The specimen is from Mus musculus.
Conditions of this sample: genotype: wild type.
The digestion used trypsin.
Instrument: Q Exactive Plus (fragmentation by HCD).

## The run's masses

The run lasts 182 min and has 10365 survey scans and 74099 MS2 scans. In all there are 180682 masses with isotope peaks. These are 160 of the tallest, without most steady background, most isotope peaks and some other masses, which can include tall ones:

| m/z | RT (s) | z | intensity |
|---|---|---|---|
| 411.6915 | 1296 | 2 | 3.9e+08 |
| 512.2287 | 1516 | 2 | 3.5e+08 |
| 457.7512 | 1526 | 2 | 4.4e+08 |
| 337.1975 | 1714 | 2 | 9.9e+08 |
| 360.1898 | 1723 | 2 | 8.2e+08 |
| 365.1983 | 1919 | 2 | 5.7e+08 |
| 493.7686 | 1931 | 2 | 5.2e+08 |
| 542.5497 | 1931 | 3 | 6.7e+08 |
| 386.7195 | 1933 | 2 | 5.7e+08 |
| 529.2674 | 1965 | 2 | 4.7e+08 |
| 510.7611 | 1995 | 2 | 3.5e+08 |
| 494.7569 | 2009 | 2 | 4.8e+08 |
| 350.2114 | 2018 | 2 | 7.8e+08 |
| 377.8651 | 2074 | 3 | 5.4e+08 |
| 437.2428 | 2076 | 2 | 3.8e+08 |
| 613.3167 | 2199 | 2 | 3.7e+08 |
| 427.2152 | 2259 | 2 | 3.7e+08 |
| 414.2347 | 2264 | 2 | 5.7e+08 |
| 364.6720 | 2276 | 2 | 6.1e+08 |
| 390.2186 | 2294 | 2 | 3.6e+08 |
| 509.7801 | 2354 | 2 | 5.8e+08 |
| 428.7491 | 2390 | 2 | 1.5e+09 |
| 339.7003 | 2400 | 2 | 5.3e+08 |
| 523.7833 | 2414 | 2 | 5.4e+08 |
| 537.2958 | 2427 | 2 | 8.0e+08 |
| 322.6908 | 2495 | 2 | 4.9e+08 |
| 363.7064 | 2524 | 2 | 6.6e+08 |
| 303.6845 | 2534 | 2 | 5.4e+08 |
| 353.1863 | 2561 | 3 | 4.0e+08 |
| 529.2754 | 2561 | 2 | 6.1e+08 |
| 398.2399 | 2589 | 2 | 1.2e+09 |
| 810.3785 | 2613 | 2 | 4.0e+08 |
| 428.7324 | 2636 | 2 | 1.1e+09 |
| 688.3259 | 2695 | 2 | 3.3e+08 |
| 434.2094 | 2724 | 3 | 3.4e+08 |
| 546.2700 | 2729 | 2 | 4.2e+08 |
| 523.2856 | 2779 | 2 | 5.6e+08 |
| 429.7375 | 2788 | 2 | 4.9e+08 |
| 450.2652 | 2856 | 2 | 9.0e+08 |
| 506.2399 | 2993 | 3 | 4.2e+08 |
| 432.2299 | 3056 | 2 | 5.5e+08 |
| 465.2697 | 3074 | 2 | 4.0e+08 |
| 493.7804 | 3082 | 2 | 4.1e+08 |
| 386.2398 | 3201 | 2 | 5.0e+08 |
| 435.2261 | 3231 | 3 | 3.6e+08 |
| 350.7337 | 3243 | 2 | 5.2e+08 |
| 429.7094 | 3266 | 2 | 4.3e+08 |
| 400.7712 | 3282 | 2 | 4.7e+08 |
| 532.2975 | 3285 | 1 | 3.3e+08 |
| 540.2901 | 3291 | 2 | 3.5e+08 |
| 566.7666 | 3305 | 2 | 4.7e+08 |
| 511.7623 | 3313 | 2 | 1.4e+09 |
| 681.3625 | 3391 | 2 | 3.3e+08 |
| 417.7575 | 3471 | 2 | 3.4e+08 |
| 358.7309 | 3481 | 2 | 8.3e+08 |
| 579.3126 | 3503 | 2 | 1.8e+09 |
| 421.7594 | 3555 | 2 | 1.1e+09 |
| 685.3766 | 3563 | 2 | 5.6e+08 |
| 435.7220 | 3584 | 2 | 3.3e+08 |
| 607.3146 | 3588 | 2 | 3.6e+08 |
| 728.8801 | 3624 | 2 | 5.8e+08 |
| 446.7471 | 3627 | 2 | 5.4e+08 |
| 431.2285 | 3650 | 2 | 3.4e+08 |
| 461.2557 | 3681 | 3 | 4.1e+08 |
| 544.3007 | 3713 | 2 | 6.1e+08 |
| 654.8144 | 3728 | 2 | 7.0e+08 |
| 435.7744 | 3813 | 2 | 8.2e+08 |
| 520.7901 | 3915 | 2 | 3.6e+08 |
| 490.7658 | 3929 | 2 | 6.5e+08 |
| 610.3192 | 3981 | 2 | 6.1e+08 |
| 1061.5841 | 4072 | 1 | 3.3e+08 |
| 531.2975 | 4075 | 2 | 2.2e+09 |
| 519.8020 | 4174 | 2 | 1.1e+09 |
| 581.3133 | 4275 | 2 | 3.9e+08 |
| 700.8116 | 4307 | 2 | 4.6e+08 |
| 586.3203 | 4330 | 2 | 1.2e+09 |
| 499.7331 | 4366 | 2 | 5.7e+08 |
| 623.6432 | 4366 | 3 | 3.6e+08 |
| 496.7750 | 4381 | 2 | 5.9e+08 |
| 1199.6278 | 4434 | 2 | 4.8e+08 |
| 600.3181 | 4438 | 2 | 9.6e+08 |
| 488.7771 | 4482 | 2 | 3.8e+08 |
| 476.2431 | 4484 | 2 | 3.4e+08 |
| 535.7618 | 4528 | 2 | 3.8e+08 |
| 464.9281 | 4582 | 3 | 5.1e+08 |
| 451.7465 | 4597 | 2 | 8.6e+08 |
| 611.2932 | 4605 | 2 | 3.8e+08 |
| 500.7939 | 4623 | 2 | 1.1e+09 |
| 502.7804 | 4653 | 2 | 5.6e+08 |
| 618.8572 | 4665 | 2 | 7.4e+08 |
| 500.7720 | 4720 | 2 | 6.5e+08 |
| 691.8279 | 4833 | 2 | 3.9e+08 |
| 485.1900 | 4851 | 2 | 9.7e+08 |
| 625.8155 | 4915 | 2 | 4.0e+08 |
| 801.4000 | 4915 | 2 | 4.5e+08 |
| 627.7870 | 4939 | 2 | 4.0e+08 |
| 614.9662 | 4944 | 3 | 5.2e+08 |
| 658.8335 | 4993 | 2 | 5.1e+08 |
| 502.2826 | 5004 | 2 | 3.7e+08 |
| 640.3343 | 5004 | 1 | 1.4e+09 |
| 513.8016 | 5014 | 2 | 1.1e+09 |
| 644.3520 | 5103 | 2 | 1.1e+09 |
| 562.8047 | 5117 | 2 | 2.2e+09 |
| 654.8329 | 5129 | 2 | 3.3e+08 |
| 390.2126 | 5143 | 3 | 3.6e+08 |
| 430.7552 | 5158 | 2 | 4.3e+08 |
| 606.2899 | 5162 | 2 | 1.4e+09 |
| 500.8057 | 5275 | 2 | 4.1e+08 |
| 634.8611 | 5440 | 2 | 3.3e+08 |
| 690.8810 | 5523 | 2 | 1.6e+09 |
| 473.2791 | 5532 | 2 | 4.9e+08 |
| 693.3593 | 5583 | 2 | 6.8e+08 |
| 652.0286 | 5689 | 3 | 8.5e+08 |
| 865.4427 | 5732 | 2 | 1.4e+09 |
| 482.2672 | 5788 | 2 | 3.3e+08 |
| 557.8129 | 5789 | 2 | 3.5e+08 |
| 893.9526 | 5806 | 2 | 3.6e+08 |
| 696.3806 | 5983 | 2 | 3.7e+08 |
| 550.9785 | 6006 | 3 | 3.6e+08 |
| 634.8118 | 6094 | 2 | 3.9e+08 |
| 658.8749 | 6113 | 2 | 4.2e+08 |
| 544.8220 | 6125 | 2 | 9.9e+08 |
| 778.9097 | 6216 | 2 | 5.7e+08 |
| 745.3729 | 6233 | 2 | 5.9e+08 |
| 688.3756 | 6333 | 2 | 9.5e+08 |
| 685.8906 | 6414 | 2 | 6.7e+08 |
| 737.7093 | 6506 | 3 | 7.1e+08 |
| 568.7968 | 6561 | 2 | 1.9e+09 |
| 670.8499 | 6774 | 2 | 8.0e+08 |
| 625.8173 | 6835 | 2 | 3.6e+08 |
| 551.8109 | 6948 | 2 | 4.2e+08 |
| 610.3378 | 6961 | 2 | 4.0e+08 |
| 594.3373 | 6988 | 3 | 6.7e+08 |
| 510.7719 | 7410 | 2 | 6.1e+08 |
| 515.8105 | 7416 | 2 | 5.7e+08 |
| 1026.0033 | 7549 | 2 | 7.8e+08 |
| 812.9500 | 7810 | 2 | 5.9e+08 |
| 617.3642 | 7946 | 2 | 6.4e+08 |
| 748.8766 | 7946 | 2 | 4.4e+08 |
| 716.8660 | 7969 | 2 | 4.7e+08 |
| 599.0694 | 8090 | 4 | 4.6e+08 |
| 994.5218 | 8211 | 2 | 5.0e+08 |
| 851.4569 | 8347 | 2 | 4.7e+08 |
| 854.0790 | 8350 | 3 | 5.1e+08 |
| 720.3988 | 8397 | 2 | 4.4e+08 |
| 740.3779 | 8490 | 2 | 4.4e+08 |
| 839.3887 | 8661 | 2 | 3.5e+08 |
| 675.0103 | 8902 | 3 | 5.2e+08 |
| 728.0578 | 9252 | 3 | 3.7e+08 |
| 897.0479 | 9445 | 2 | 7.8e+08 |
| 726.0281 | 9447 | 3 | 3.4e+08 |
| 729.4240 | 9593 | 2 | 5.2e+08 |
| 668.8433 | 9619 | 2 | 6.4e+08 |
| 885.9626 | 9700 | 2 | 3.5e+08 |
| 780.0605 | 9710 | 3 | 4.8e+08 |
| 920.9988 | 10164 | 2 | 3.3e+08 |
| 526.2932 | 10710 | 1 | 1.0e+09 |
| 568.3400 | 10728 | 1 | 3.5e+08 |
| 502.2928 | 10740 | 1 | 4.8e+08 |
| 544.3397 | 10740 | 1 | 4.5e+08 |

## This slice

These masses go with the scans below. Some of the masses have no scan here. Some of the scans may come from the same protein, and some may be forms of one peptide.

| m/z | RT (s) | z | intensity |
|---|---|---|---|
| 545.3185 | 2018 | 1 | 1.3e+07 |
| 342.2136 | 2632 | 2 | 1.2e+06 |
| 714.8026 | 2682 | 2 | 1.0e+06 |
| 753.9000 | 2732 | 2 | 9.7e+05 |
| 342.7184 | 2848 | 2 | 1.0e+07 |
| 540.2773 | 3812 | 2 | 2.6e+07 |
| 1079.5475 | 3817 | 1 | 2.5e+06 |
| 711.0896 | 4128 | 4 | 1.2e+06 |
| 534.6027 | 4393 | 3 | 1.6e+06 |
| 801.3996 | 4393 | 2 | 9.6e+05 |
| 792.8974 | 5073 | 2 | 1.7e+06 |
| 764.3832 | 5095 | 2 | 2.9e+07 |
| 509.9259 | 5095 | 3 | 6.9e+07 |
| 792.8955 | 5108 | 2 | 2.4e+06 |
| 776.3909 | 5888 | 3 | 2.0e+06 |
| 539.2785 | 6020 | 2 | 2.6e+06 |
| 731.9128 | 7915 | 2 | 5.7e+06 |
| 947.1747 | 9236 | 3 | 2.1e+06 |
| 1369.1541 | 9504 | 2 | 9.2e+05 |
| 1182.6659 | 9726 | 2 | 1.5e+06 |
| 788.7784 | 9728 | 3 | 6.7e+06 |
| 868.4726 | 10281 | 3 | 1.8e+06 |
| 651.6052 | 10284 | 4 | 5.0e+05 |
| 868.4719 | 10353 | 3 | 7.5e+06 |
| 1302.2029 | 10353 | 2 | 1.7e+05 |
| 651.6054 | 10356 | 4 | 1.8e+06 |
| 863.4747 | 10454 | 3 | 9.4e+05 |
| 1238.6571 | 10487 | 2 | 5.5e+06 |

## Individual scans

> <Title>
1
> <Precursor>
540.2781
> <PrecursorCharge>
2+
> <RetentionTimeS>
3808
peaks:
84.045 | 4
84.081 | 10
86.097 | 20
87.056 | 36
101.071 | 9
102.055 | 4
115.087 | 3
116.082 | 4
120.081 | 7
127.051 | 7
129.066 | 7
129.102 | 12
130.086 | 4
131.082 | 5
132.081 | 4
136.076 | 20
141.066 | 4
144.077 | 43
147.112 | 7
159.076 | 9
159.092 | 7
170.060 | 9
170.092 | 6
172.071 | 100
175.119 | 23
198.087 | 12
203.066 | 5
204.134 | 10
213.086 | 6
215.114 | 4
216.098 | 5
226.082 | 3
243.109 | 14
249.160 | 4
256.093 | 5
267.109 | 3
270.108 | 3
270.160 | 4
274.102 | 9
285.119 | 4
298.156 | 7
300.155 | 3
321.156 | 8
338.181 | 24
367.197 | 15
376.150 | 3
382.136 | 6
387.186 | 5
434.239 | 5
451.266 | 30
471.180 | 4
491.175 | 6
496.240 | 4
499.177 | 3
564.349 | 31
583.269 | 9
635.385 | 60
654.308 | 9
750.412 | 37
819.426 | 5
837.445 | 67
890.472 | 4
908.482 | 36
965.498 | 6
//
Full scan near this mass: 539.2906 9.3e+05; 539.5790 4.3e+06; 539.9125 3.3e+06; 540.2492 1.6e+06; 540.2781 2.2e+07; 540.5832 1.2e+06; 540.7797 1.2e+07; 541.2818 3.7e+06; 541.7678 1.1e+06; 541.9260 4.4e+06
Rank 1: (cam)-GGASDALLYR
Est. probability: 85%
Protein: Cytochrome c oxidase subunit 7A2, mitochondrial (Cox7a2, P48771)
Marked peaks:
  86.097 imm L/I
  87.056 a1
  101.071 internal GA-CO
  129.066 internal GA
  131.082 internal AS-CO
  136.076 imm Y
  141.066 internal AS-H2O
  144.077 a2
  159.076 internal AS
  172.071 b2
  175.119 y1
  198.087 internal GAS-H2O
  203.066 internal SD
  215.114 a3
  216.098 internal GAS
  243.109 b3
  256.093 internal ASD-H2O
  274.102 internal ASD
  300.155 internal DAL
  321.156 y2-NH3
  338.181 y2
  367.197 y6-NH3++
  387.186 internal SDAL
  434.239 y3-NH3
  451.266 y3
  564.349 y4
  635.385 y5
  750.412 y6
  819.426 y7-H2O
  837.445 y7
  890.472 y8-H2O
  908.482 y8
  965.498 y9

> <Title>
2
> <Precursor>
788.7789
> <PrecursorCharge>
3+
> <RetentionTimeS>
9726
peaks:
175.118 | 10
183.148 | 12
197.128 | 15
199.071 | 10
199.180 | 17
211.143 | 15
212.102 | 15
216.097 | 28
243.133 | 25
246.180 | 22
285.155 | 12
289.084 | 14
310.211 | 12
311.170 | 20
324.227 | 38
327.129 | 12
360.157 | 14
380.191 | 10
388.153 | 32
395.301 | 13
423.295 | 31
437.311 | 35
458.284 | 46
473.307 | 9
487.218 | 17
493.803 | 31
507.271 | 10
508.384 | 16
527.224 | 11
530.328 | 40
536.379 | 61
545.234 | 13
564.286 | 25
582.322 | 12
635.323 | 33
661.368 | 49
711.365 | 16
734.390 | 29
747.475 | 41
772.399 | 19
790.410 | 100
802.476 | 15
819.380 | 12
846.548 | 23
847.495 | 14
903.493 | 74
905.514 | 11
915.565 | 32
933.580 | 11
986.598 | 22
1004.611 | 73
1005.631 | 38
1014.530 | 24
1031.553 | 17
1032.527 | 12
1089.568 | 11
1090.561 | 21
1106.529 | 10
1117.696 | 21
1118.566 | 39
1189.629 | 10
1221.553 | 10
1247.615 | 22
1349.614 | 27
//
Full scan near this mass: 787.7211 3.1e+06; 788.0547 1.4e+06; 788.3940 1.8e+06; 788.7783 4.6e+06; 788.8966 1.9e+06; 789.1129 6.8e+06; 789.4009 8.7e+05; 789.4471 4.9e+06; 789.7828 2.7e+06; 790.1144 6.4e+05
Rank 1: VPLLLPNVSALESQIEMGNIVK
Est. probability: 99%
Protein: Reticulon-4 (Rtn4, Q99P72)
Marked peaks:
  183.148 internal PL-CO
  197.128 b2
  211.143 internal PL
  212.102 internal PN
  216.097 internal SQ
  243.133 internal LE
  246.180 y2
  285.155 internal GNI
  310.211 b3
  311.170 internal PNV
  324.227 internal PLL
  395.301 a4
  423.295 b4
  437.311 internal PLLL
  473.307 y4
  507.271 y9-H2O++
  508.384 a5
  530.328 y5
  536.379 b5
  582.322 internal PNVSAL
  661.368 y6
  747.475 b7
  772.399 y7-H2O
  790.410 y7
  846.548 b8
  903.493 y8
  915.565 b9-H2O
  933.580 b9
  986.598 b10-H2O
  1004.611 b10
  1014.530 y9-NH3
  1031.553 y9
  1117.696 b11
  1247.615 y11

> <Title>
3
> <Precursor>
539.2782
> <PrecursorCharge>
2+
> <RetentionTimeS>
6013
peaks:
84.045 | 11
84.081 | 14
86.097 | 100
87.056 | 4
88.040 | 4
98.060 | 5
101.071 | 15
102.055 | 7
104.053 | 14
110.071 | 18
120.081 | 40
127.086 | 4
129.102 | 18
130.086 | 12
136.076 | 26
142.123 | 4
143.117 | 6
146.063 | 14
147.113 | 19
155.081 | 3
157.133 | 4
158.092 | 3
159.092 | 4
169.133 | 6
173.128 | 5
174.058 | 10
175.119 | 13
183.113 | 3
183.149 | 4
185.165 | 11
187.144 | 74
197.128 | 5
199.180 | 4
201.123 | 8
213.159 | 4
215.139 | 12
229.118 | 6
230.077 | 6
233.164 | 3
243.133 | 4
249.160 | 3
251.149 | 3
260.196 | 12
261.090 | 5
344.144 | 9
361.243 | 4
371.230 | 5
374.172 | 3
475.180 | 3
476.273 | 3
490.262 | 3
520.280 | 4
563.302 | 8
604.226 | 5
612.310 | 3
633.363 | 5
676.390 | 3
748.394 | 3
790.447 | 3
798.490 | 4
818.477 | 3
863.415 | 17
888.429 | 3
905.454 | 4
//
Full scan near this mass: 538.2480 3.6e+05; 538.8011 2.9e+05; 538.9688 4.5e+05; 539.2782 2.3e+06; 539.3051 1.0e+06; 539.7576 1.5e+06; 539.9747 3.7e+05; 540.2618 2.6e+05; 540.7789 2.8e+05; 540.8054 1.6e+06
Rank 1: TIDDIMELK
Est. probability: 99%
Protein: ELMO domain-containing protein 1 (Elmod1, Q3V1U8)
Marked peaks:
  84.045 imm E-H2O
  84.081 imm K-NH3
  86.097 imm L/I
  88.040 imm D
  102.055 imm E
  104.053 imm M
  129.102 y1-H2O
  130.086 y1-NH3
  147.113 y1
  187.144 a2
  197.128 b2-H2O
  201.123 internal ID-CO
  215.139 b2
  229.118 internal ID
  243.133 internal EL
  260.196 y2
  261.090 internal ME
  344.144 internal IDD
  371.230 y3-H2O
  374.172 internal IME
  520.280 y4
  633.363 y5
  748.394 y6
  863.415 y7

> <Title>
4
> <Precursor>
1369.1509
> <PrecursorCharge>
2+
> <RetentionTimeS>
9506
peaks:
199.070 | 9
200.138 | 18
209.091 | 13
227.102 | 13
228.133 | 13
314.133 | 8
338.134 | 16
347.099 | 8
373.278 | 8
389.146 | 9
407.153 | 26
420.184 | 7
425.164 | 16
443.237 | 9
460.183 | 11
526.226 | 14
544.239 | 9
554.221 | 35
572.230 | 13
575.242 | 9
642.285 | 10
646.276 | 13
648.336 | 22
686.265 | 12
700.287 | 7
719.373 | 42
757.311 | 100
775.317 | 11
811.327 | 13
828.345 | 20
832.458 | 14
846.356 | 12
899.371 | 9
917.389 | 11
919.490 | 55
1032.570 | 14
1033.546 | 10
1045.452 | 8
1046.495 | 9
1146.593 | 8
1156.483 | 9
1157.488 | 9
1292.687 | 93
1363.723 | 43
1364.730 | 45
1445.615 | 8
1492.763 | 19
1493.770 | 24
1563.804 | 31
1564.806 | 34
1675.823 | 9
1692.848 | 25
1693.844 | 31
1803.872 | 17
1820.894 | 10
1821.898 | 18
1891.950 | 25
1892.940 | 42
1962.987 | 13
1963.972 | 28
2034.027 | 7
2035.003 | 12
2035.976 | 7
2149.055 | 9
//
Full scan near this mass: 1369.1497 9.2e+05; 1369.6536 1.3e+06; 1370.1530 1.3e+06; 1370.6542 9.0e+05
Rank 1: EPESFNAAAQEAEAPYISIAC(cam)DLIK
Est. probability: 99%
Protein: Reticulon-4 (Rtn4, Q99P72)
Marked peaks:
  209.091 b2-H2O
  227.102 b2
  314.133 internal PES
  338.134 b3-H2O
  347.099 internal AC(cam)D
  373.278 y3
  389.146 internal C(cam)DL
  420.184 internal SFNA
  425.164 b4-H2O
  460.183 internal IAC(cam)D
  572.230 b5-H2O
  575.242 internal PESFN
  648.336 y5
  719.373 y6
  757.311 b7-H2O
  775.317 b7
  828.345 b8-H2O
  832.458 y7
  846.356 b8
  917.389 b9
  919.490 y8
  1032.570 y9
  1045.452 b10
  1156.483 b11-H2O
  1157.488 b11-H2O isotope
  1292.687 y11
  1363.723 y12
  1364.730 y12 isotope
  1445.615 b14
  1492.763 y13
  1493.770 y13 isotope
  1563.804 y14
  1564.806 y14 isotope
  1675.823 y15-NH3
  1692.848 y15
  1693.844 y15 isotope
  1803.872 y16-NH3
  1820.894 y16
  1821.898 y16 isotope
  1891.950 y17
  1892.940 y17 isotope
  1962.987 y18
  2034.027 y19

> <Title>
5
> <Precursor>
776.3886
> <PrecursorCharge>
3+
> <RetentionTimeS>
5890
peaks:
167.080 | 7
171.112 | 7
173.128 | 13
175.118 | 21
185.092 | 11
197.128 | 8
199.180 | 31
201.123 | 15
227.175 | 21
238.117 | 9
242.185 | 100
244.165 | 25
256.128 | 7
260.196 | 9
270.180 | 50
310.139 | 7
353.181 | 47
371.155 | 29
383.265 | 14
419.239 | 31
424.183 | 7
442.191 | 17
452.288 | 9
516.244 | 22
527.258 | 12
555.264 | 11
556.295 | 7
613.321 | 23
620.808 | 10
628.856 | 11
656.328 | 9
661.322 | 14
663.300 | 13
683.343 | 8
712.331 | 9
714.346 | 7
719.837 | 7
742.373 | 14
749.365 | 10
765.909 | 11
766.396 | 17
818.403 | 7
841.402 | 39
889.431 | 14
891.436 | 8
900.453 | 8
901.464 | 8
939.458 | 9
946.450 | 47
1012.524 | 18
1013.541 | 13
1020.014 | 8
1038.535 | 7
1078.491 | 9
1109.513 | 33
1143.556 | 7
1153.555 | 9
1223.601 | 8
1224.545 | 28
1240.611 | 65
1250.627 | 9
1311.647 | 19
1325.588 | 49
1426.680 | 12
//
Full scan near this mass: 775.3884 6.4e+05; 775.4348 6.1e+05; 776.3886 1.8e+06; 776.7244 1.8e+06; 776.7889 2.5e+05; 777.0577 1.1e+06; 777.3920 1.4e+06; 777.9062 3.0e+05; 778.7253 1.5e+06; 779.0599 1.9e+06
Rank 1: LLGGWTQ(deam)AWM(ox)SVRMASSGLTR via the M+2 peak
Est. probability: 25%
Not ruled out: LLGGWTQAWMSVRM(ox)ASSGLTR via the M+3 peak 15%; LLGGWTQAWM(ox)SVRMASSGLTR via the M+3 peak 10%
Protein: Dehydrogenase/reductase SDR family member 4 (Dhrs4, Q99LB2), if the peptide is right
Marked peaks (first sequence):
  175.118 y1
  199.180 a2
  227.175 b2
  656.328 y12++
  749.365 y13++
  1311.647 y12

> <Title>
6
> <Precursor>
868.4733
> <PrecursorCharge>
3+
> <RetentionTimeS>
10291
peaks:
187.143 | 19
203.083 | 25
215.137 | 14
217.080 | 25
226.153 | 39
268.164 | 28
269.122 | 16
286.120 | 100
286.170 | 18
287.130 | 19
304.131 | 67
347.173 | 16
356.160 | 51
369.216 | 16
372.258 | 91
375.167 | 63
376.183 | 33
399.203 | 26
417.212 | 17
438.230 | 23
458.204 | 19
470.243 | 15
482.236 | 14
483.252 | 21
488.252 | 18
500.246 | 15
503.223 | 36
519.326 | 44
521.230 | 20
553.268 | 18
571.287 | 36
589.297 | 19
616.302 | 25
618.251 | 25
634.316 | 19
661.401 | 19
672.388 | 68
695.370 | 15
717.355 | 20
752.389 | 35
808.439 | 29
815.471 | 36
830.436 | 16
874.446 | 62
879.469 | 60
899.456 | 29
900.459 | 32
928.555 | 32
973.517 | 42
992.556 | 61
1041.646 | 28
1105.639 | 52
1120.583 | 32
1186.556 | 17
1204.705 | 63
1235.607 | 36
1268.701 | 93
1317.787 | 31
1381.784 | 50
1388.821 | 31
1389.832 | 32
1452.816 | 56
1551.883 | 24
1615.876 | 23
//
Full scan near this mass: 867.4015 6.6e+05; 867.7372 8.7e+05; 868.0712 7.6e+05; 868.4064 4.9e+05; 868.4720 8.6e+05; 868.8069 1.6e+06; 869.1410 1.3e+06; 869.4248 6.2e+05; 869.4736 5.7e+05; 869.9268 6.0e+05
Rank 1: ATMALTLGGTAYAIYLLAM(ox)AAFPKK
Est. probability: 99%
Protein: Cytochrome c oxidase subunit 7A2, mitochondrial (Cox7a2, P48771)
Marked peaks:
  187.143 internal LT-CO
  203.083 internal MA
  215.137 internal LT
  226.153 internal PK
  286.120 b3-H2O
  304.131 b3
  347.173 a4
  372.258 y3
  375.167 b4
  417.212 internal TMAL
  470.243 b5-H2O
  488.252 b5
  519.326 y4
  571.287 b6-H2O
  589.297 b6
  661.401 y6
  808.439 y7
  815.471 y8-CH4SO
  879.469 y8
  899.456 b10-H2O
  900.459 b10-H2O isotope
  928.555 y9-CH4SO
  992.556 y9
  1041.646 y10-CH4SO
  1105.639 y10
  1204.705 y11-CH4SO
  1268.701 y11
  1317.787 y12-CH4SO
  1381.784 y12
  1388.821 y13-CH4SO
  1389.832 y13-CH4SO isotope
  1452.816 y13
  1551.883 y14-CH4SO
  1615.876 y14

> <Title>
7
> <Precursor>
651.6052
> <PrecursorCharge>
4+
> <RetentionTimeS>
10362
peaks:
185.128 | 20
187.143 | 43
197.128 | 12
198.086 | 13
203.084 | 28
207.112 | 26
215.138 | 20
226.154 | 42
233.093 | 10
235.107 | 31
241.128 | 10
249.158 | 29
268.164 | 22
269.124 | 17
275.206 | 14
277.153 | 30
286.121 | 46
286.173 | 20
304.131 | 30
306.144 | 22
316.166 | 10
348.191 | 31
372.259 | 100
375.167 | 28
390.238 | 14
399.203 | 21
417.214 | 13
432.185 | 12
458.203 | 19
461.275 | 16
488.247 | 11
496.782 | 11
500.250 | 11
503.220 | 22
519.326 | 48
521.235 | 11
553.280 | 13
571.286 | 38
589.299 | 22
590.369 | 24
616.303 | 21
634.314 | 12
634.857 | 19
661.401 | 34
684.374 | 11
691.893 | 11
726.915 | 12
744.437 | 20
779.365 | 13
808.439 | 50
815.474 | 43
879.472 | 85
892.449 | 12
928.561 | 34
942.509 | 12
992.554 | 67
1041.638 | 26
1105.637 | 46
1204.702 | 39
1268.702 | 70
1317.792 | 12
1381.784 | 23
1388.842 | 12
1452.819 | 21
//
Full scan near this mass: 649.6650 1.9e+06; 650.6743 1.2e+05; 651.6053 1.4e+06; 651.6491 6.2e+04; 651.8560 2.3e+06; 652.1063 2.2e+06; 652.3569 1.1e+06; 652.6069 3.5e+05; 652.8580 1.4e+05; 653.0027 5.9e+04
The same neutral mass as scan 6, at another charge. Shared peaks include scan 6's y6, y7, y8, y9, y10, y11, y12 and y13.
Rank 1: ATMALTLGGTAYAIYLLAM(ox)AAFPKK
Est. probability: 99%
Protein: Cytochrome c oxidase subunit 7A2, mitochondrial (Cox7a2, P48771)
Marked peaks:
  185.128 internal AL
  187.143 internal LT-CO
  197.128 internal LT-H2O
  203.084 internal MA
  207.112 internal AY-CO
  215.138 internal LT
  226.154 internal PK
  233.093 internal TM
  235.107 internal AY
  249.158 internal IY-CO
  268.164 internal ALT-H2O
  275.206 y2
  277.153 internal IY
  286.121 b3-H2O
  286.173 internal ALT
  304.131 b3
  306.144 internal AYA
  316.166 internal MAL
  348.191 internal YAI
  372.259 y3
  375.167 b4
  390.238 internal IYL
  417.214 internal TMAL
  461.275 internal AIYL
  488.247 b5
  496.782 y9++
  519.326 y4
  571.286 b6-H2O
  589.299 b6
  590.369 y5
  634.857 y11++
  661.401 y6
  684.374 b7-H2O
  726.915 y13++
  744.437 y7-CH4SO
  808.439 y7
  815.474 y8-CH4SO
  879.472 y8
  928.561 y9-CH4SO
  942.509 y18-H2O++
  992.554 y9
  1041.638 y10-CH4SO
  1105.637 y10
  1204.702 y11-CH4SO
  1268.702 y11
  1317.792 y12-CH4SO
  1381.784 y12
  1452.819 y13

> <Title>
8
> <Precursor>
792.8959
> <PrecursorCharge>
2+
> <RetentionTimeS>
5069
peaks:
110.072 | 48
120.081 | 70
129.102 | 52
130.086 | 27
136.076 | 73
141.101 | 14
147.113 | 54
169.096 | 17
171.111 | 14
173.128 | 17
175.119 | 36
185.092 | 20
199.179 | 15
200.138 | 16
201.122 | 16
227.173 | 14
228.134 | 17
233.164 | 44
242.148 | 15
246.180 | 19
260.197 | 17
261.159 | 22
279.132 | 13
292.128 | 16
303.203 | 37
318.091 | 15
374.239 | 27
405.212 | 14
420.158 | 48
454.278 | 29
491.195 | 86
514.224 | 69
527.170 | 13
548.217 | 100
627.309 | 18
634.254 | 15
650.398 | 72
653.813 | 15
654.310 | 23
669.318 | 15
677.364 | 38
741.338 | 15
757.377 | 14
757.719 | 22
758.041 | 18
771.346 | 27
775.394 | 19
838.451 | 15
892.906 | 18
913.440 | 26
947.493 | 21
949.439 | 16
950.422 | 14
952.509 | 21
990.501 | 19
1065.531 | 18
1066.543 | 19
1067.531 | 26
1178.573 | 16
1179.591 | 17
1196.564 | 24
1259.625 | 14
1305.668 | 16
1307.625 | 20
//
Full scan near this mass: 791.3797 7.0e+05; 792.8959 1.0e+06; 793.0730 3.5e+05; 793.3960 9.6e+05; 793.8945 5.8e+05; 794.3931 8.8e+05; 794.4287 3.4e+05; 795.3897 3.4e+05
Rank 1: LFQEDNGMPVH(cam)LK
Est. probability: 90%
Protein: Cytochrome c oxidase subunit 7A2, mitochondrial (Cox7a2, P48771)
Marked peaks:
  110.072 imm H
  120.081 imm F
  129.102 y1-H2O
  130.086 y1-NH3
  147.113 y1
  233.164 a2
  260.197 y2
  261.159 b2
  454.278 y3
  650.398 y5
  653.813 y11-H2O++
  654.310 y11-NH3++
  838.451 y7
  952.509 y8
  1067.531 y9
  1178.573 y10-H2O
  1196.564 y10

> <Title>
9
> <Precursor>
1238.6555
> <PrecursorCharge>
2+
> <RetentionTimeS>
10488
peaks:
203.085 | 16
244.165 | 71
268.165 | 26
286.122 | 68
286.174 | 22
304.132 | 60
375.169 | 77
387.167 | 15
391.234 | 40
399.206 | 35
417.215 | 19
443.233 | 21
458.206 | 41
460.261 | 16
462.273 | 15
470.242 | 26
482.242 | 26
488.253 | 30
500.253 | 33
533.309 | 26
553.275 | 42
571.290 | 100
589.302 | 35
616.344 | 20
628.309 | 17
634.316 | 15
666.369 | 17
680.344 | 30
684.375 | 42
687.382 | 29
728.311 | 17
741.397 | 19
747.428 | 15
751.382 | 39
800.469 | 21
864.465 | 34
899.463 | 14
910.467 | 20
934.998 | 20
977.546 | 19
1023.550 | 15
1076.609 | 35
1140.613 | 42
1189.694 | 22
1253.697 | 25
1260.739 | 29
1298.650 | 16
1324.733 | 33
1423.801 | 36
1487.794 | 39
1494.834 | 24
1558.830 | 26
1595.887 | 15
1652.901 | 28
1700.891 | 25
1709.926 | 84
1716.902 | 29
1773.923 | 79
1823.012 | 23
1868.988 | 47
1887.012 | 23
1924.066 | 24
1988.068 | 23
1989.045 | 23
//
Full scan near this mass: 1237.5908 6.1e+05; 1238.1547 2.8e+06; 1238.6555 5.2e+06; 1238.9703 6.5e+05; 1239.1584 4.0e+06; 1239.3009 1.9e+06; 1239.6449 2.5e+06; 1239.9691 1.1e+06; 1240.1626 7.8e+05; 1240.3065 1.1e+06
Rank 1: ATMALTLGGTAYAIYLLAM(ox)AAFPK via the M+1 peak
Est. probability: 99%
Protein: Cytochrome c oxidase subunit 7A2, mitochondrial (Cox7a2, P48771)
Marked peaks:
  203.085 internal MA
  244.165 y2
  268.165 internal ALT-H2O
  286.122 b3-H2O
  286.174 internal ALT
  304.132 b3
  375.169 b4
  391.234 y3
  417.215 internal TMAL
  460.261 a5
  462.273 y4
  470.242 b5-H2O
  488.253 b5
  533.309 y5
  571.290 b6-H2O
  589.302 b6
  616.344 y6-CH4SO
  680.344 y6
  684.375 b7-H2O
  687.382 y7-CH4SO
  741.397 b8-H2O
  751.382 y7
  800.469 y8-CH4SO
  864.465 y8
  899.463 b10-H2O
  934.998 y18-H2O++
  977.546 y9
  1076.609 y10-CH4SO
  1140.613 y10
  1189.694 y11-CH4SO
  1253.697 y11
  1260.739 y12-CH4SO
  1324.733 y12
  1423.801 y13-CH4SO
  1487.794 y13
  1494.834 y14-CH4SO
  1558.830 y14
  1595.887 y15-CH4SO
  1652.901 y16-CH4SO
  1709.926 y17-CH4SO
  1716.902 y16
  1773.923 y17
  1823.012 y18-CH4SO
  1868.988 y18-H2O
  1887.012 y18
  1924.066 y19-CH4SO
  1988.068 y19

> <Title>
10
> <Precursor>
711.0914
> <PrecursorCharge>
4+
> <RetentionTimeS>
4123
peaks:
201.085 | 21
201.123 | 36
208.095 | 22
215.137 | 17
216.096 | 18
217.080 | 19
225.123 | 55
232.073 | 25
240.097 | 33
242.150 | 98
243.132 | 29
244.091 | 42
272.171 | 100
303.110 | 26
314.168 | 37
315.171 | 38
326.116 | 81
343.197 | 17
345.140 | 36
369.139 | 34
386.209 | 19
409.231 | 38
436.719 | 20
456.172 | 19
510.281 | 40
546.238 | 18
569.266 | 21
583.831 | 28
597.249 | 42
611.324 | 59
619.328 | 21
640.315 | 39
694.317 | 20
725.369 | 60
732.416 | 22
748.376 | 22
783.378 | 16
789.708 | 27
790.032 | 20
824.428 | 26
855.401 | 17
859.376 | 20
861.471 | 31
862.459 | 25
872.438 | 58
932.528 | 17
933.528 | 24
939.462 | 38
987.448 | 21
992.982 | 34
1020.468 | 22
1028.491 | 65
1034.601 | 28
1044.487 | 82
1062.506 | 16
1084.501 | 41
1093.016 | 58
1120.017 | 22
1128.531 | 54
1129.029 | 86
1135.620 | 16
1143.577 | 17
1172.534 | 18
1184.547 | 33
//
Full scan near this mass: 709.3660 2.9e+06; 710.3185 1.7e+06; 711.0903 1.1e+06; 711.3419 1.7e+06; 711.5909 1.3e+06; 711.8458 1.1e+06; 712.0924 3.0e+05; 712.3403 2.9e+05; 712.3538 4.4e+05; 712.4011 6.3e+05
Rank 1: LQTDQAEASRPQWGTQGDFNTTHPR
Est. probability: 99%
Protein: Calcium-dependent secretion activator 2 (Cadps2, Q8BYR5)
Marked peaks:
  201.085 internal AE
  216.096 internal NT
  217.080 internal TD
  225.123 b2-NH3
  242.150 b2
  244.091 internal DQ
  272.171 y2
  343.197 b3
  345.140 internal QTD
  409.231 y3
  436.719 y7++
  510.281 y4
  611.324 y5
  725.369 y6
  855.401 y7-NH3
  872.438 y7
  992.982 y17++
  1028.491 y18++
  1044.487 y9
  1084.501 y19-NH3++
  1093.016 y19++
  1120.017 y20-NH3++
  1128.531 y20++
  1129.029 y20++ isotope
  1172.534 y10

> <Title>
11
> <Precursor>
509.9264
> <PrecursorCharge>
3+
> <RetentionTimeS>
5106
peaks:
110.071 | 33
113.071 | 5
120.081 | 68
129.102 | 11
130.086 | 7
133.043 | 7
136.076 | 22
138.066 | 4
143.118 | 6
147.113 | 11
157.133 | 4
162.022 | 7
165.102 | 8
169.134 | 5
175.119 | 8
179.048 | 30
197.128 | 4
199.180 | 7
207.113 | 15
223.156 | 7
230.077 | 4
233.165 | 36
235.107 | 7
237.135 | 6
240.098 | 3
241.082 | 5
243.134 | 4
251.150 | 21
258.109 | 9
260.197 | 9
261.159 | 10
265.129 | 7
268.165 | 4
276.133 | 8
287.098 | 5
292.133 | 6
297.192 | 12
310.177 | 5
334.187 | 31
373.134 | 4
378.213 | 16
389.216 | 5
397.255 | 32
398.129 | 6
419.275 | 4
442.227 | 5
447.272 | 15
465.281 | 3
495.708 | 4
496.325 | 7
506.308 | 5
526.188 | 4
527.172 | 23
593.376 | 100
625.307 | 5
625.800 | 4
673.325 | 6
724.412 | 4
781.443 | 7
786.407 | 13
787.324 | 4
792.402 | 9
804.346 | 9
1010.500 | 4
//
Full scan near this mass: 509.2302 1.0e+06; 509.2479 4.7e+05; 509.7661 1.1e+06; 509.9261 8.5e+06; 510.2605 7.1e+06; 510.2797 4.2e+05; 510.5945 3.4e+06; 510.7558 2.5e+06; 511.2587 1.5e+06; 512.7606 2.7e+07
Against scan 8, the neutral mass is about 57.02 Da lighter. The peaks in common include scan 8's b2, y1 and y2. Shifted by that mass: that scan's y3 to 397.255, y5 to 593.376, y7 to 781.443, y9 to 1010.500.
Rank 1: LFQEDNGMPVHLK
Est. probability: 99%
Protein: Cytochrome c oxidase subunit 7A2, mitochondrial (Cox7a2, P48771)
Marked peaks:
  110.071 imm H
  120.081 imm F
  129.102 y1-H2O
  130.086 y1-NH3
  147.113 y1
  169.134 internal PV-CO
  197.128 internal PV
  223.156 internal HL-CO
  230.077 internal DN
  233.165 a2
  237.135 internal VH
  240.098 internal QE-H2O
  251.150 internal HL
  258.109 internal QE
  260.197 y2
  261.159 b2
  276.133 internal FQ
  287.098 internal DNG
  297.192 y5++
  334.187 internal PVH
  373.134 internal QED
  389.216 b3
  397.255 y3
  447.272 internal PVHL
  496.325 y4
  593.376 y5
  625.307 y11-H2O++
  625.800 y11-NH3++
  724.412 y6
  781.443 y7
  787.324 b7-NH3
  804.346 b7
  1010.500 y9

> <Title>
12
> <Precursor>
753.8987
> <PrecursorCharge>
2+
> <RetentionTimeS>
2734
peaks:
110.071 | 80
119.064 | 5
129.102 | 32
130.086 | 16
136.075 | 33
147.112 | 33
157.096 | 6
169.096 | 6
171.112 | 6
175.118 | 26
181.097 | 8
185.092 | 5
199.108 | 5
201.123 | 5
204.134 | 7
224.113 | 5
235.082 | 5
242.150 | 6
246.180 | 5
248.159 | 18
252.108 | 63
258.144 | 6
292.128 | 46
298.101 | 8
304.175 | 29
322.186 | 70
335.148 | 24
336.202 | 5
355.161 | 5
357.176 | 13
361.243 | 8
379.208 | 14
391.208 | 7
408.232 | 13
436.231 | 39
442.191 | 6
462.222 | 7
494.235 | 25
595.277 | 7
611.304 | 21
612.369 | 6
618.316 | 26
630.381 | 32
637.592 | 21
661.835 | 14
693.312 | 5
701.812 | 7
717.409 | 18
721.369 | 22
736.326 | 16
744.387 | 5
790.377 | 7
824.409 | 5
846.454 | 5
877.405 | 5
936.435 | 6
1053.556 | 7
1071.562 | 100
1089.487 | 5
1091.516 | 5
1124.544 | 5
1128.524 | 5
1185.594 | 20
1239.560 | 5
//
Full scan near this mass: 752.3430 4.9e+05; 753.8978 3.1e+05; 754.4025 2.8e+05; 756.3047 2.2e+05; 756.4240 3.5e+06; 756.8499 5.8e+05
Rank 1: ALHNPQESPATLTK
Est. probability: 99%
Protein: Reticulon-4 (Rtn4, Q99P72)
Marked peaks:
  110.071 imm H
  129.102 y1-H2O
  130.086 y1-NH3
  147.112 y1
  157.096 internal SP-CO
  169.096 internal PA
  185.092 internal SP
  224.113 internal HN-CO
  248.159 y2
  252.108 internal HN
  304.175 b3-H2O
  322.186 b3
  355.161 internal PQE
  357.176 internal SPAT
  361.243 y3
  408.232 a4
  436.231 b4
  442.191 internal PQES
  612.369 y6-H2O
  630.381 y6
  661.835 y12++
  717.409 y7
  790.377 b7
  846.454 y8
  877.405 b8
  1053.556 y10-H2O
  1071.562 y10
  1185.594 y11

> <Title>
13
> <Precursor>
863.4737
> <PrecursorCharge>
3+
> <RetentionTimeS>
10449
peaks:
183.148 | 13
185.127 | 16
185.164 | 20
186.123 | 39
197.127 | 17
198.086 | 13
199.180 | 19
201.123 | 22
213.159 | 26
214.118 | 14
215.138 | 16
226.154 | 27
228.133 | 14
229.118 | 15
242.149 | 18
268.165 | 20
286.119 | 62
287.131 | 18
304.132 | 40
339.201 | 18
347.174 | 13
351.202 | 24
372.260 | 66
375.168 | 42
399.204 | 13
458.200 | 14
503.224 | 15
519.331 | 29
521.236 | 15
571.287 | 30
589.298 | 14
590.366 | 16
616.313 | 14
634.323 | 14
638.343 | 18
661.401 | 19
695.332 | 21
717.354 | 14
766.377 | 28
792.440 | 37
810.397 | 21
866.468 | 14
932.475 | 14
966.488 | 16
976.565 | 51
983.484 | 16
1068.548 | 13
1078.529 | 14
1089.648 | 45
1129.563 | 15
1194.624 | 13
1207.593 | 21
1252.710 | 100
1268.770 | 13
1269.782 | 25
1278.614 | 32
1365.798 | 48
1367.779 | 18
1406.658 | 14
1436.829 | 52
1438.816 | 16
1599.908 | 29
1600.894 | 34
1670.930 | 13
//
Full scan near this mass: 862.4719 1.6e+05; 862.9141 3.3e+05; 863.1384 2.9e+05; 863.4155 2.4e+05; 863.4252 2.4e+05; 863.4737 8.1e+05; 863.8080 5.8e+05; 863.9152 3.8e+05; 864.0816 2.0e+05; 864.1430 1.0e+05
Rank 1: ATMALTLGGTAYAIYLLAMAAFPKK via the M+1 peak
Est. probability: 99%
Protein: Cytochrome c oxidase subunit 7A2, mitochondrial (Cox7a2, P48771)
Marked peaks:
  185.127 internal AL
  197.127 internal LT-H2O
  215.138 internal LT
  226.154 internal PK
  228.133 internal LGG
  286.119 b3-H2O
  304.132 b3
  347.174 a4
  372.260 y3
  375.168 b4
  519.331 y4
  571.287 b6-H2O
  589.298 b6
  590.366 y5
  661.401 y6
  792.440 y7
  976.565 y9
  1089.648 y10
  1252.710 y11
  1365.798 y12
  1436.829 y13
  1599.908 y14
  1670.930 y15

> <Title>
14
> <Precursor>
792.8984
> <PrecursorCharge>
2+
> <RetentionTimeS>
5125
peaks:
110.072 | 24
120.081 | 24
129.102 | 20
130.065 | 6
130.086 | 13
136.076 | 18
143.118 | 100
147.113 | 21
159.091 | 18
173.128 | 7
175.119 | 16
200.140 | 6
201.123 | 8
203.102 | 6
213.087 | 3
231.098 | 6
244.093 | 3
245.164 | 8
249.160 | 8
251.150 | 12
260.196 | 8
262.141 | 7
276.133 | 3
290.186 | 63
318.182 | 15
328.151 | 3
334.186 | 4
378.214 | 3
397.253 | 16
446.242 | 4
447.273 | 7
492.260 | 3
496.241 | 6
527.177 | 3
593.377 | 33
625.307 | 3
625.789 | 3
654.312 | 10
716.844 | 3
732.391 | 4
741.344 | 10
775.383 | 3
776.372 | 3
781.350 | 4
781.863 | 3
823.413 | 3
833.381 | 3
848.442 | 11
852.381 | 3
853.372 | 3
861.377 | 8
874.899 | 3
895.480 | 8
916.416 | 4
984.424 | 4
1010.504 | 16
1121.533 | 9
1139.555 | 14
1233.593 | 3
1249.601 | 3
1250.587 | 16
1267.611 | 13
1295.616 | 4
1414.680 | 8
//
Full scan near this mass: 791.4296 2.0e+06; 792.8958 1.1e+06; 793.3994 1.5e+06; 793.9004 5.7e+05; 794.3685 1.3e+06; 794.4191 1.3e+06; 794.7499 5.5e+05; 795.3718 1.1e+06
Relative to scan 11, the neutral mass is about 57.02 Da heavier. Recurring here: that scan's y1, y2, y3, y5 and y9. Shifted by that mass: scan 11's b2 to 318.182, b3 to 446.242, b7 to 861.377.
Rank 1: (cam)-LFQEDNGMPVHLK
Est. probability: 80%
Protein: Cytochrome c oxidase subunit 7A2, mitochondrial (Cox7a2, P48771), if the peptide is right
Marked peaks:
  110.072 imm H
  120.081 imm F
  129.102 y1-H2O
  130.086 y1-NH3
  143.118 a1
  147.113 y1
  251.150 internal HL
  260.196 y2
  276.133 internal FQ
  290.186 a2
  318.182 b2
  334.186 internal PVH
  397.253 y3
  446.242 b3
  447.273 internal PVHL
  593.377 y5
  625.307 y11-H2O++
  625.789 y11-NH3++
  833.381 a7
  861.377 b7
  895.480 y8
  1010.504 y9
  1121.533 y10-H2O
  1139.555 y10
  1249.601 y11-H2O
  1250.587 y11-NH3
  1267.611 y11
  1414.680 y12

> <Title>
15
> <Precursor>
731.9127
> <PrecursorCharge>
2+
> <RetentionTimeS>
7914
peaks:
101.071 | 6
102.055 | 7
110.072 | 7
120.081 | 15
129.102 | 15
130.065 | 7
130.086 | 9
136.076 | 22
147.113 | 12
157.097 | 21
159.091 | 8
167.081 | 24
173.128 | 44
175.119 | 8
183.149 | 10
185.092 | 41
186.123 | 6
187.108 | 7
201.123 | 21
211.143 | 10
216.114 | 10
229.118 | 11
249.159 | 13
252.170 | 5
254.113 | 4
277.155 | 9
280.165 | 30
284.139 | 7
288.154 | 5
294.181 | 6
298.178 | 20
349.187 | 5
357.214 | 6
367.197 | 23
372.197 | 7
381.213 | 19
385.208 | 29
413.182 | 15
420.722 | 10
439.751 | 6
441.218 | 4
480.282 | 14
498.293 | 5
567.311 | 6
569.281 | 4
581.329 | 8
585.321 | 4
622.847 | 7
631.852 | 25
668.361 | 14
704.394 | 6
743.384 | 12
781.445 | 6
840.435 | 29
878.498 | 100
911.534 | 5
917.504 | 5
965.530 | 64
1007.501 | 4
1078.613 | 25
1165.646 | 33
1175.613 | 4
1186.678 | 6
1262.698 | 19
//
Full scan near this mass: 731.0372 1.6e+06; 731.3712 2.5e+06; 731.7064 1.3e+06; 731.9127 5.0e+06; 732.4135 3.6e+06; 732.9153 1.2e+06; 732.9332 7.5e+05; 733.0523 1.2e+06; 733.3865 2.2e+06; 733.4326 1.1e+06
Rank 1: SLPSLSPLSTVSFK
Est. probability: 99%
Protein: Reticulon-4 (Rtn4, Q99P72)
Marked peaks:
  120.081 imm F
  129.102 y1-H2O
  130.086 y1-NH3
  147.113 y1
  157.097 internal PS-CO
  167.081 internal PS-H2O
  173.128 a2
  183.149 internal LP-CO
  185.092 internal PS
  187.108 internal VS
  201.123 b2
  211.143 internal LP
  277.155 y2-NH3
  280.165 b3-H2O
  288.154 internal SLS
  294.181 y2
  298.178 b3
  357.214 a4
  367.197 b4-H2O
  381.213 y3
  385.208 b4
  439.751 y8++
  480.282 y4
  498.293 b5
  567.311 b6-H2O
  581.329 y5
  585.321 b6
  622.847 y12-H2O++
  631.852 y12++
  668.361 y6
  781.445 y7
  878.498 y8
  965.530 y9
  1078.613 y10
  1165.646 y11
  1262.698 y12

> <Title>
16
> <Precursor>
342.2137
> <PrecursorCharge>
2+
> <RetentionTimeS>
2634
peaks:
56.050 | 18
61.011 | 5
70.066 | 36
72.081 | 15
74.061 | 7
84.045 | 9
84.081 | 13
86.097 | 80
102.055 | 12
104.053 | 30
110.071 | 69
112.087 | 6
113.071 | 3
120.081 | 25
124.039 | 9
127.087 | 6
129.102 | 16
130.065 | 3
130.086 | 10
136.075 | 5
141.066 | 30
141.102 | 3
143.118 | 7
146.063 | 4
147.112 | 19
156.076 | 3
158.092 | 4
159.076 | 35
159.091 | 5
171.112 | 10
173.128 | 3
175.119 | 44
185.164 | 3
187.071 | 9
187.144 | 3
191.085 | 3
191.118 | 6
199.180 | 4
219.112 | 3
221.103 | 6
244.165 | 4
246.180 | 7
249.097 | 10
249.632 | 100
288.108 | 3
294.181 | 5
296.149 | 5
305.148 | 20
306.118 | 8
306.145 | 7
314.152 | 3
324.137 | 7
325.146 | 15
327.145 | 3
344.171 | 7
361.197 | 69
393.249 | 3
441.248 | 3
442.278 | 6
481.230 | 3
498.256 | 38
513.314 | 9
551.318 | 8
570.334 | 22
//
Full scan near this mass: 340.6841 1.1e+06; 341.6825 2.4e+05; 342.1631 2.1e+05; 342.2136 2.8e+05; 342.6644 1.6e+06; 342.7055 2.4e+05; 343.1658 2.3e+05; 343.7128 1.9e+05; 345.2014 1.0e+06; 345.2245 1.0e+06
Rank 1: LGAGPLR
Est. probability: 60%
Not ruled out: IGPAAVR 35%
Protein: P2Y purinoceptor 12 (P2ry12, Q9CPV9), if the peptide is right
Marked peaks (first sequence):
  70.066 imm P
  86.097 imm L/I
  112.087 imm R-NH3
  143.118 a2
  158.092 y1-NH3
  171.112 b2
  175.119 y1
  442.278 y4
  513.314 y5
  570.334 y6

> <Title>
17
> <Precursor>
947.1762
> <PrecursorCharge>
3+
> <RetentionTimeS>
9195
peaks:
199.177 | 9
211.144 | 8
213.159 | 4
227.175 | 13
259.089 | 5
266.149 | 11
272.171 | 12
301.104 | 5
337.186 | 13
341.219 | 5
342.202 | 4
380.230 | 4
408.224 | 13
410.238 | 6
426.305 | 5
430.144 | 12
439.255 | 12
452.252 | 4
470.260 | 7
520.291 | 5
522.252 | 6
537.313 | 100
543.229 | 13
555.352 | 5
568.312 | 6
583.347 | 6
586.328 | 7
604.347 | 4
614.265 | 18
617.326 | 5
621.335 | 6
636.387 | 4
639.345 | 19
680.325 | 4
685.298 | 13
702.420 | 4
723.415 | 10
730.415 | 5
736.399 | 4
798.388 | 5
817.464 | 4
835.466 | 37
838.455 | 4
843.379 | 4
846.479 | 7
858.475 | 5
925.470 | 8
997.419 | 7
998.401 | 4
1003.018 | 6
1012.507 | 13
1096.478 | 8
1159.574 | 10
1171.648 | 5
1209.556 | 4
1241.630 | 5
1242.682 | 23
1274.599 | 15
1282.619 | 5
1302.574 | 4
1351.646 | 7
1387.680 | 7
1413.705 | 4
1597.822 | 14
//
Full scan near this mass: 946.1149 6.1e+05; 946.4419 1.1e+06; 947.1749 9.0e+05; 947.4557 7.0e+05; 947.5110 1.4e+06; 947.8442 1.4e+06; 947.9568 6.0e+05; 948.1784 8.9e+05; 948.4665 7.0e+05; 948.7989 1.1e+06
Rank 1: PAAGLSAAPVPPAAAPLLDFSSDSVPPAPR
Est. probability: 99%
Protein: Reticulon-4 (Rtn4, Q99P72)
Marked peaks:
  211.144 internal PL
  227.175 internal LL
  266.149 internal PPA
  272.171 y2
  337.186 internal PPAA
  342.202 internal LLD
  408.224 internal PPAAA
  410.238 b5
  439.255 internal PLLD
  520.291 y5-NH3
  537.313 y5
  568.312 b7
  621.335 b8-H2O
  636.387 y6
  639.345 b8
  723.415 y7
  736.399 b9
  817.464 b10-H2O
  835.466 b10
  925.470 y9
  1003.018 y20++
  1012.507 y10
  1159.574 y11
  1171.648 b14
  1242.682 b15
  1274.599 y12
  1387.680 y13
  1597.822 y15

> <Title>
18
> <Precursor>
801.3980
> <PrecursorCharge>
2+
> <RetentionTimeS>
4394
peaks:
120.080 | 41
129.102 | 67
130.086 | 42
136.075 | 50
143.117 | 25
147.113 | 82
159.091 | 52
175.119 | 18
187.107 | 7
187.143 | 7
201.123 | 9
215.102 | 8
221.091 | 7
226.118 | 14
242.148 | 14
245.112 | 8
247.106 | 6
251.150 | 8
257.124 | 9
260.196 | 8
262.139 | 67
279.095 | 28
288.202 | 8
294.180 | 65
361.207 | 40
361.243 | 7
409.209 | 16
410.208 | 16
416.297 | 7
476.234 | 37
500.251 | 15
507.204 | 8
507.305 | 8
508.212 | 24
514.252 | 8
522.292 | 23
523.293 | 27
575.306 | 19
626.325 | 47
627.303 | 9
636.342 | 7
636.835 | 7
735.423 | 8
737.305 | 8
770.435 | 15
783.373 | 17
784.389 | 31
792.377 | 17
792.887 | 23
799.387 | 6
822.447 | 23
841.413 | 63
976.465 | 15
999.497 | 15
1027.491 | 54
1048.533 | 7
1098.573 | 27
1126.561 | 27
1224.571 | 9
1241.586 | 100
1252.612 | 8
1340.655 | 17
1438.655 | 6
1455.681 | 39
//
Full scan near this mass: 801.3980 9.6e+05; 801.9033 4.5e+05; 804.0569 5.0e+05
Rank 1: RSPVADSAGWVDVDK
Est. probability: 99%
Protein: Sulfide:quinone oxidoreductase, mitochondrial (Sqor, Q9R112)
Marked peaks:
  129.102 y1-H2O
  130.086 y1-NH3
  147.113 y1
  159.091 imm W
  187.107 internal VD-CO
  215.102 internal VD
  245.112 y2-NH3
  262.139 y2
  361.207 y3
  476.234 y4
  500.251 internal WVDV
  514.252 b10++
  575.306 y5
  626.325 b6
  784.389 b8
  792.887 p-NH3++
  841.413 b9
  976.465 y9
  999.497 a10
  1027.491 b10
  1126.561 b11
  1224.571 b12-NH3
  1241.586 b12
  1340.655 b13
  1438.655 b14-NH3
  1455.681 b14

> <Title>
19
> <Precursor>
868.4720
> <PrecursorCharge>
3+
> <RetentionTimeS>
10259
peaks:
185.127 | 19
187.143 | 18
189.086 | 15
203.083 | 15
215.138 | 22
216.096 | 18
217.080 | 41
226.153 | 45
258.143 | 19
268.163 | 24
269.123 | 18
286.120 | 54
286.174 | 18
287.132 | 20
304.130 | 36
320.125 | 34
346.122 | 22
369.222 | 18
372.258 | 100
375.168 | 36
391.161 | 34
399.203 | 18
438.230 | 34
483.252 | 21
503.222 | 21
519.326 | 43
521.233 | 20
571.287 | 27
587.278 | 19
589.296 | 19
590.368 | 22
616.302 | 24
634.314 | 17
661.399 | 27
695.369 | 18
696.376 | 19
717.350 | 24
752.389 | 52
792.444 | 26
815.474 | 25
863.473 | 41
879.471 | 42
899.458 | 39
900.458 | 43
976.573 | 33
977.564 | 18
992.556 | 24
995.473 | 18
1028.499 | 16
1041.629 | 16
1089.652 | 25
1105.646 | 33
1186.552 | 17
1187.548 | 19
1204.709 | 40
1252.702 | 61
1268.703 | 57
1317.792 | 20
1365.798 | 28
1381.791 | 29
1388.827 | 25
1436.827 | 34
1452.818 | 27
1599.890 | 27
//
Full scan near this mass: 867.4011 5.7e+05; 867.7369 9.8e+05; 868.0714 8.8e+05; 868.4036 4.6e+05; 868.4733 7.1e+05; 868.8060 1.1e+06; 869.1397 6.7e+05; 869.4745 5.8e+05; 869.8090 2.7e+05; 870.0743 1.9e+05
The same neutral mass as scan 7, at another charge, but 2 min earlier. The peaks in common include that scan's y5, y6, y8, y9, y10, y11, y12 and y13.
Rank 1: ATMALTLGGTAYAIYLLAM(ox)AAFPKK
Est. probability: 99%
Protein: Cytochrome c oxidase subunit 7A2, mitochondrial (Cox7a2, P48771)
Marked peaks:
  216.096 internal GGT
  268.163 internal ALT-H2O
  286.120 b3-H2O
  286.174 internal ALT
  287.132 internal GGTA
  304.130 b3
  372.258 y3
  375.168 b4
  519.326 y4
  571.287 b6-H2O
  589.296 b6
  590.368 y5
  661.399 y6
  815.474 y8-CH4SO
  879.471 y8
  899.458 b10-H2O
  900.458 b10-H2O isotope
  992.556 y9
  1105.646 y10
  1204.709 y11-CH4SO
  1268.703 y11
  1317.792 y12-CH4SO
  1381.791 y12
  1388.827 y13-CH4SO
  1452.818 y13

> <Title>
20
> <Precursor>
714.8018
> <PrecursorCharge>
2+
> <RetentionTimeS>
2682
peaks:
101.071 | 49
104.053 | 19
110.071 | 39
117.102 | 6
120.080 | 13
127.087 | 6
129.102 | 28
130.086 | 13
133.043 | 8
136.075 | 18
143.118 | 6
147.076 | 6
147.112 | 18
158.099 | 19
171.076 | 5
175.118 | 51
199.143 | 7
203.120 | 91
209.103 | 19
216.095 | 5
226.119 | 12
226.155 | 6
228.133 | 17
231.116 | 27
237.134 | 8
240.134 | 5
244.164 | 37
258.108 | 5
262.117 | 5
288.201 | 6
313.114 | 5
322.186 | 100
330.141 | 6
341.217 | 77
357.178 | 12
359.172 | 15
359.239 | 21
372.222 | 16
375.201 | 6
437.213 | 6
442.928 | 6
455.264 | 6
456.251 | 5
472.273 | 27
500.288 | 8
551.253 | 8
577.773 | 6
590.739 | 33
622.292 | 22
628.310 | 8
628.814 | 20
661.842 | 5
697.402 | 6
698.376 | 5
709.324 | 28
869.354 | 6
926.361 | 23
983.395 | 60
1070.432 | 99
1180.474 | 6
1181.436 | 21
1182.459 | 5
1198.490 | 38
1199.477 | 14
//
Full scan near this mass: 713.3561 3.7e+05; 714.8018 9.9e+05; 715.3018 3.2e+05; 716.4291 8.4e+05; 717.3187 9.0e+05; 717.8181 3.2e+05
Rank 1: MVQSGGC(cam)SANDFR
Est. probability: 99%
Protein: Calcium-dependent secretion activator 2 (Cadps2, Q8BYR5)
Marked peaks:
  101.071 imm Q
  104.053 imm M
  120.080 imm F
  133.043 imm C(cam)
  175.118 y1
  203.120 a2
  216.095 internal QS
  228.133 internal VQ
  231.116 b2
  322.186 y2
  330.141 internal QSGG
  359.172 b3
  437.213 y3
  551.253 y4
  590.739 y11-H2O++
  622.292 y5
  709.324 y6
  869.354 y7
  983.395 y9
  1070.432 y10
  1180.474 y11-H2O
  1198.490 y11

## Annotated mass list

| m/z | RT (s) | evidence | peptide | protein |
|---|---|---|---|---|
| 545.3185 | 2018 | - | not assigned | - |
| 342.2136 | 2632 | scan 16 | LGAGPLR (uncertain) | P2ry12, if the peptide is right |
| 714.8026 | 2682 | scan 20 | MVQSGGC(cam)SANDFR | Cadps2 |
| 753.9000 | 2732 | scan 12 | ALHNPQESPATLTK | Rtn4 |
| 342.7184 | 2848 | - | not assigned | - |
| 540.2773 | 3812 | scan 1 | (cam)-GGASDALLYR | Cox7a2 |
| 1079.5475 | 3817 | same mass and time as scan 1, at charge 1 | (cam)-GGASDALLYR | Cox7a2 |
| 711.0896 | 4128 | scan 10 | LQTDQAEASRPQWGTQGDFNTTHPR | Cadps2 |
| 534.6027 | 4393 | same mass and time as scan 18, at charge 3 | RSPVADSAGWVDVDK | Sqor |
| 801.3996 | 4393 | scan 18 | RSPVADSAGWVDVDK | Sqor |
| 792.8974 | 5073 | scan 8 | LFQEDNGMPVH(cam)LK | Cox7a2 |
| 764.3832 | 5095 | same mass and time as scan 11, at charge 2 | LFQEDNGMPVHLK | Cox7a2 |
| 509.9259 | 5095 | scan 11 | LFQEDNGMPVHLK | Cox7a2 |
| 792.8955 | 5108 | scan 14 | (cam)-LFQEDNGMPVHLK (uncertain) | Cox7a2, if the peptide is right |
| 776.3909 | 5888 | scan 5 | LLGGWTQ(deam)AWM(ox)SVRMASSGLTR via the M+2 peak (only a guess) | Dhrs4, if the peptide is right |
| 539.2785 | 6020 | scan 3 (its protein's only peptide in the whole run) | TIDDIMELK | Elmod1 (rests on one peptide) |
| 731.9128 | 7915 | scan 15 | SLPSLSPLSTVSFK | Rtn4 |
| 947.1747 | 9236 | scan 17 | PAAGLSAAPVPPAAAPLLDFSSDSVPPAPR | Rtn4 |
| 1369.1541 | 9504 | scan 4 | EPESFNAAAQEAEAPYISIAC(cam)DLIK | Rtn4 |
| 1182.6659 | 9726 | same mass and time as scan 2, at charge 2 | VPLLLPNVSALESQIEMGNIVK | Rtn4 |
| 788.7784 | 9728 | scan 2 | VPLLLPNVSALESQIEMGNIVK | Rtn4 |
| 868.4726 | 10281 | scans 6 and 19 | ATMALTLGGTAYAIYLLAM(ox)AAFPKK | Cox7a2 |
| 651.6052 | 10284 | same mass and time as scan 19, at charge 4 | ATMALTLGGTAYAIYLLAM(ox)AAFPKK | Cox7a2 |
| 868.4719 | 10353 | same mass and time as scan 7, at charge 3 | ATMALTLGGTAYAIYLLAM(ox)AAFPKK | Cox7a2 |
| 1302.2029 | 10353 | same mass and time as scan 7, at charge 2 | ATMALTLGGTAYAIYLLAM(ox)AAFPKK | Cox7a2 |
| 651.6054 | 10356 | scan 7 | ATMALTLGGTAYAIYLLAM(ox)AAFPKK | Cox7a2 |
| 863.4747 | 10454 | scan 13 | ATMALTLGGTAYAIYLLAMAAFPKK via the M+1 peak | Cox7a2 |
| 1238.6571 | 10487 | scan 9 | ATMALTLGGTAYAIYLLAM(ox)AAFPK via the M+1 peak | Cox7a2 |

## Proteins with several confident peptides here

- Scans 1, 6, 7, 8, 9, 11, 13 and 19: 4 peptides of Cytochrome c oxidase subunit 7A2, mitochondrial (Cox7a2, P48771). These scans cover residues 34-81 of its 83 residues. Scan 14 may belong here too.
- Scans 2, 4, 12, 15 and 17: 5 peptides of Reticulon-4 (Rtn4, Q99P72). These scans cover residues 60-89, 218-231, 322-335, 657-681 and 918-939 of its 1162 residues.
- Scans 10 and 20: 2 peptides of Calcium-dependent secretion activator 2 (Cadps2, Q8BYR5). These scans cover residues 165-177 and 401-425 of its 1297 residues.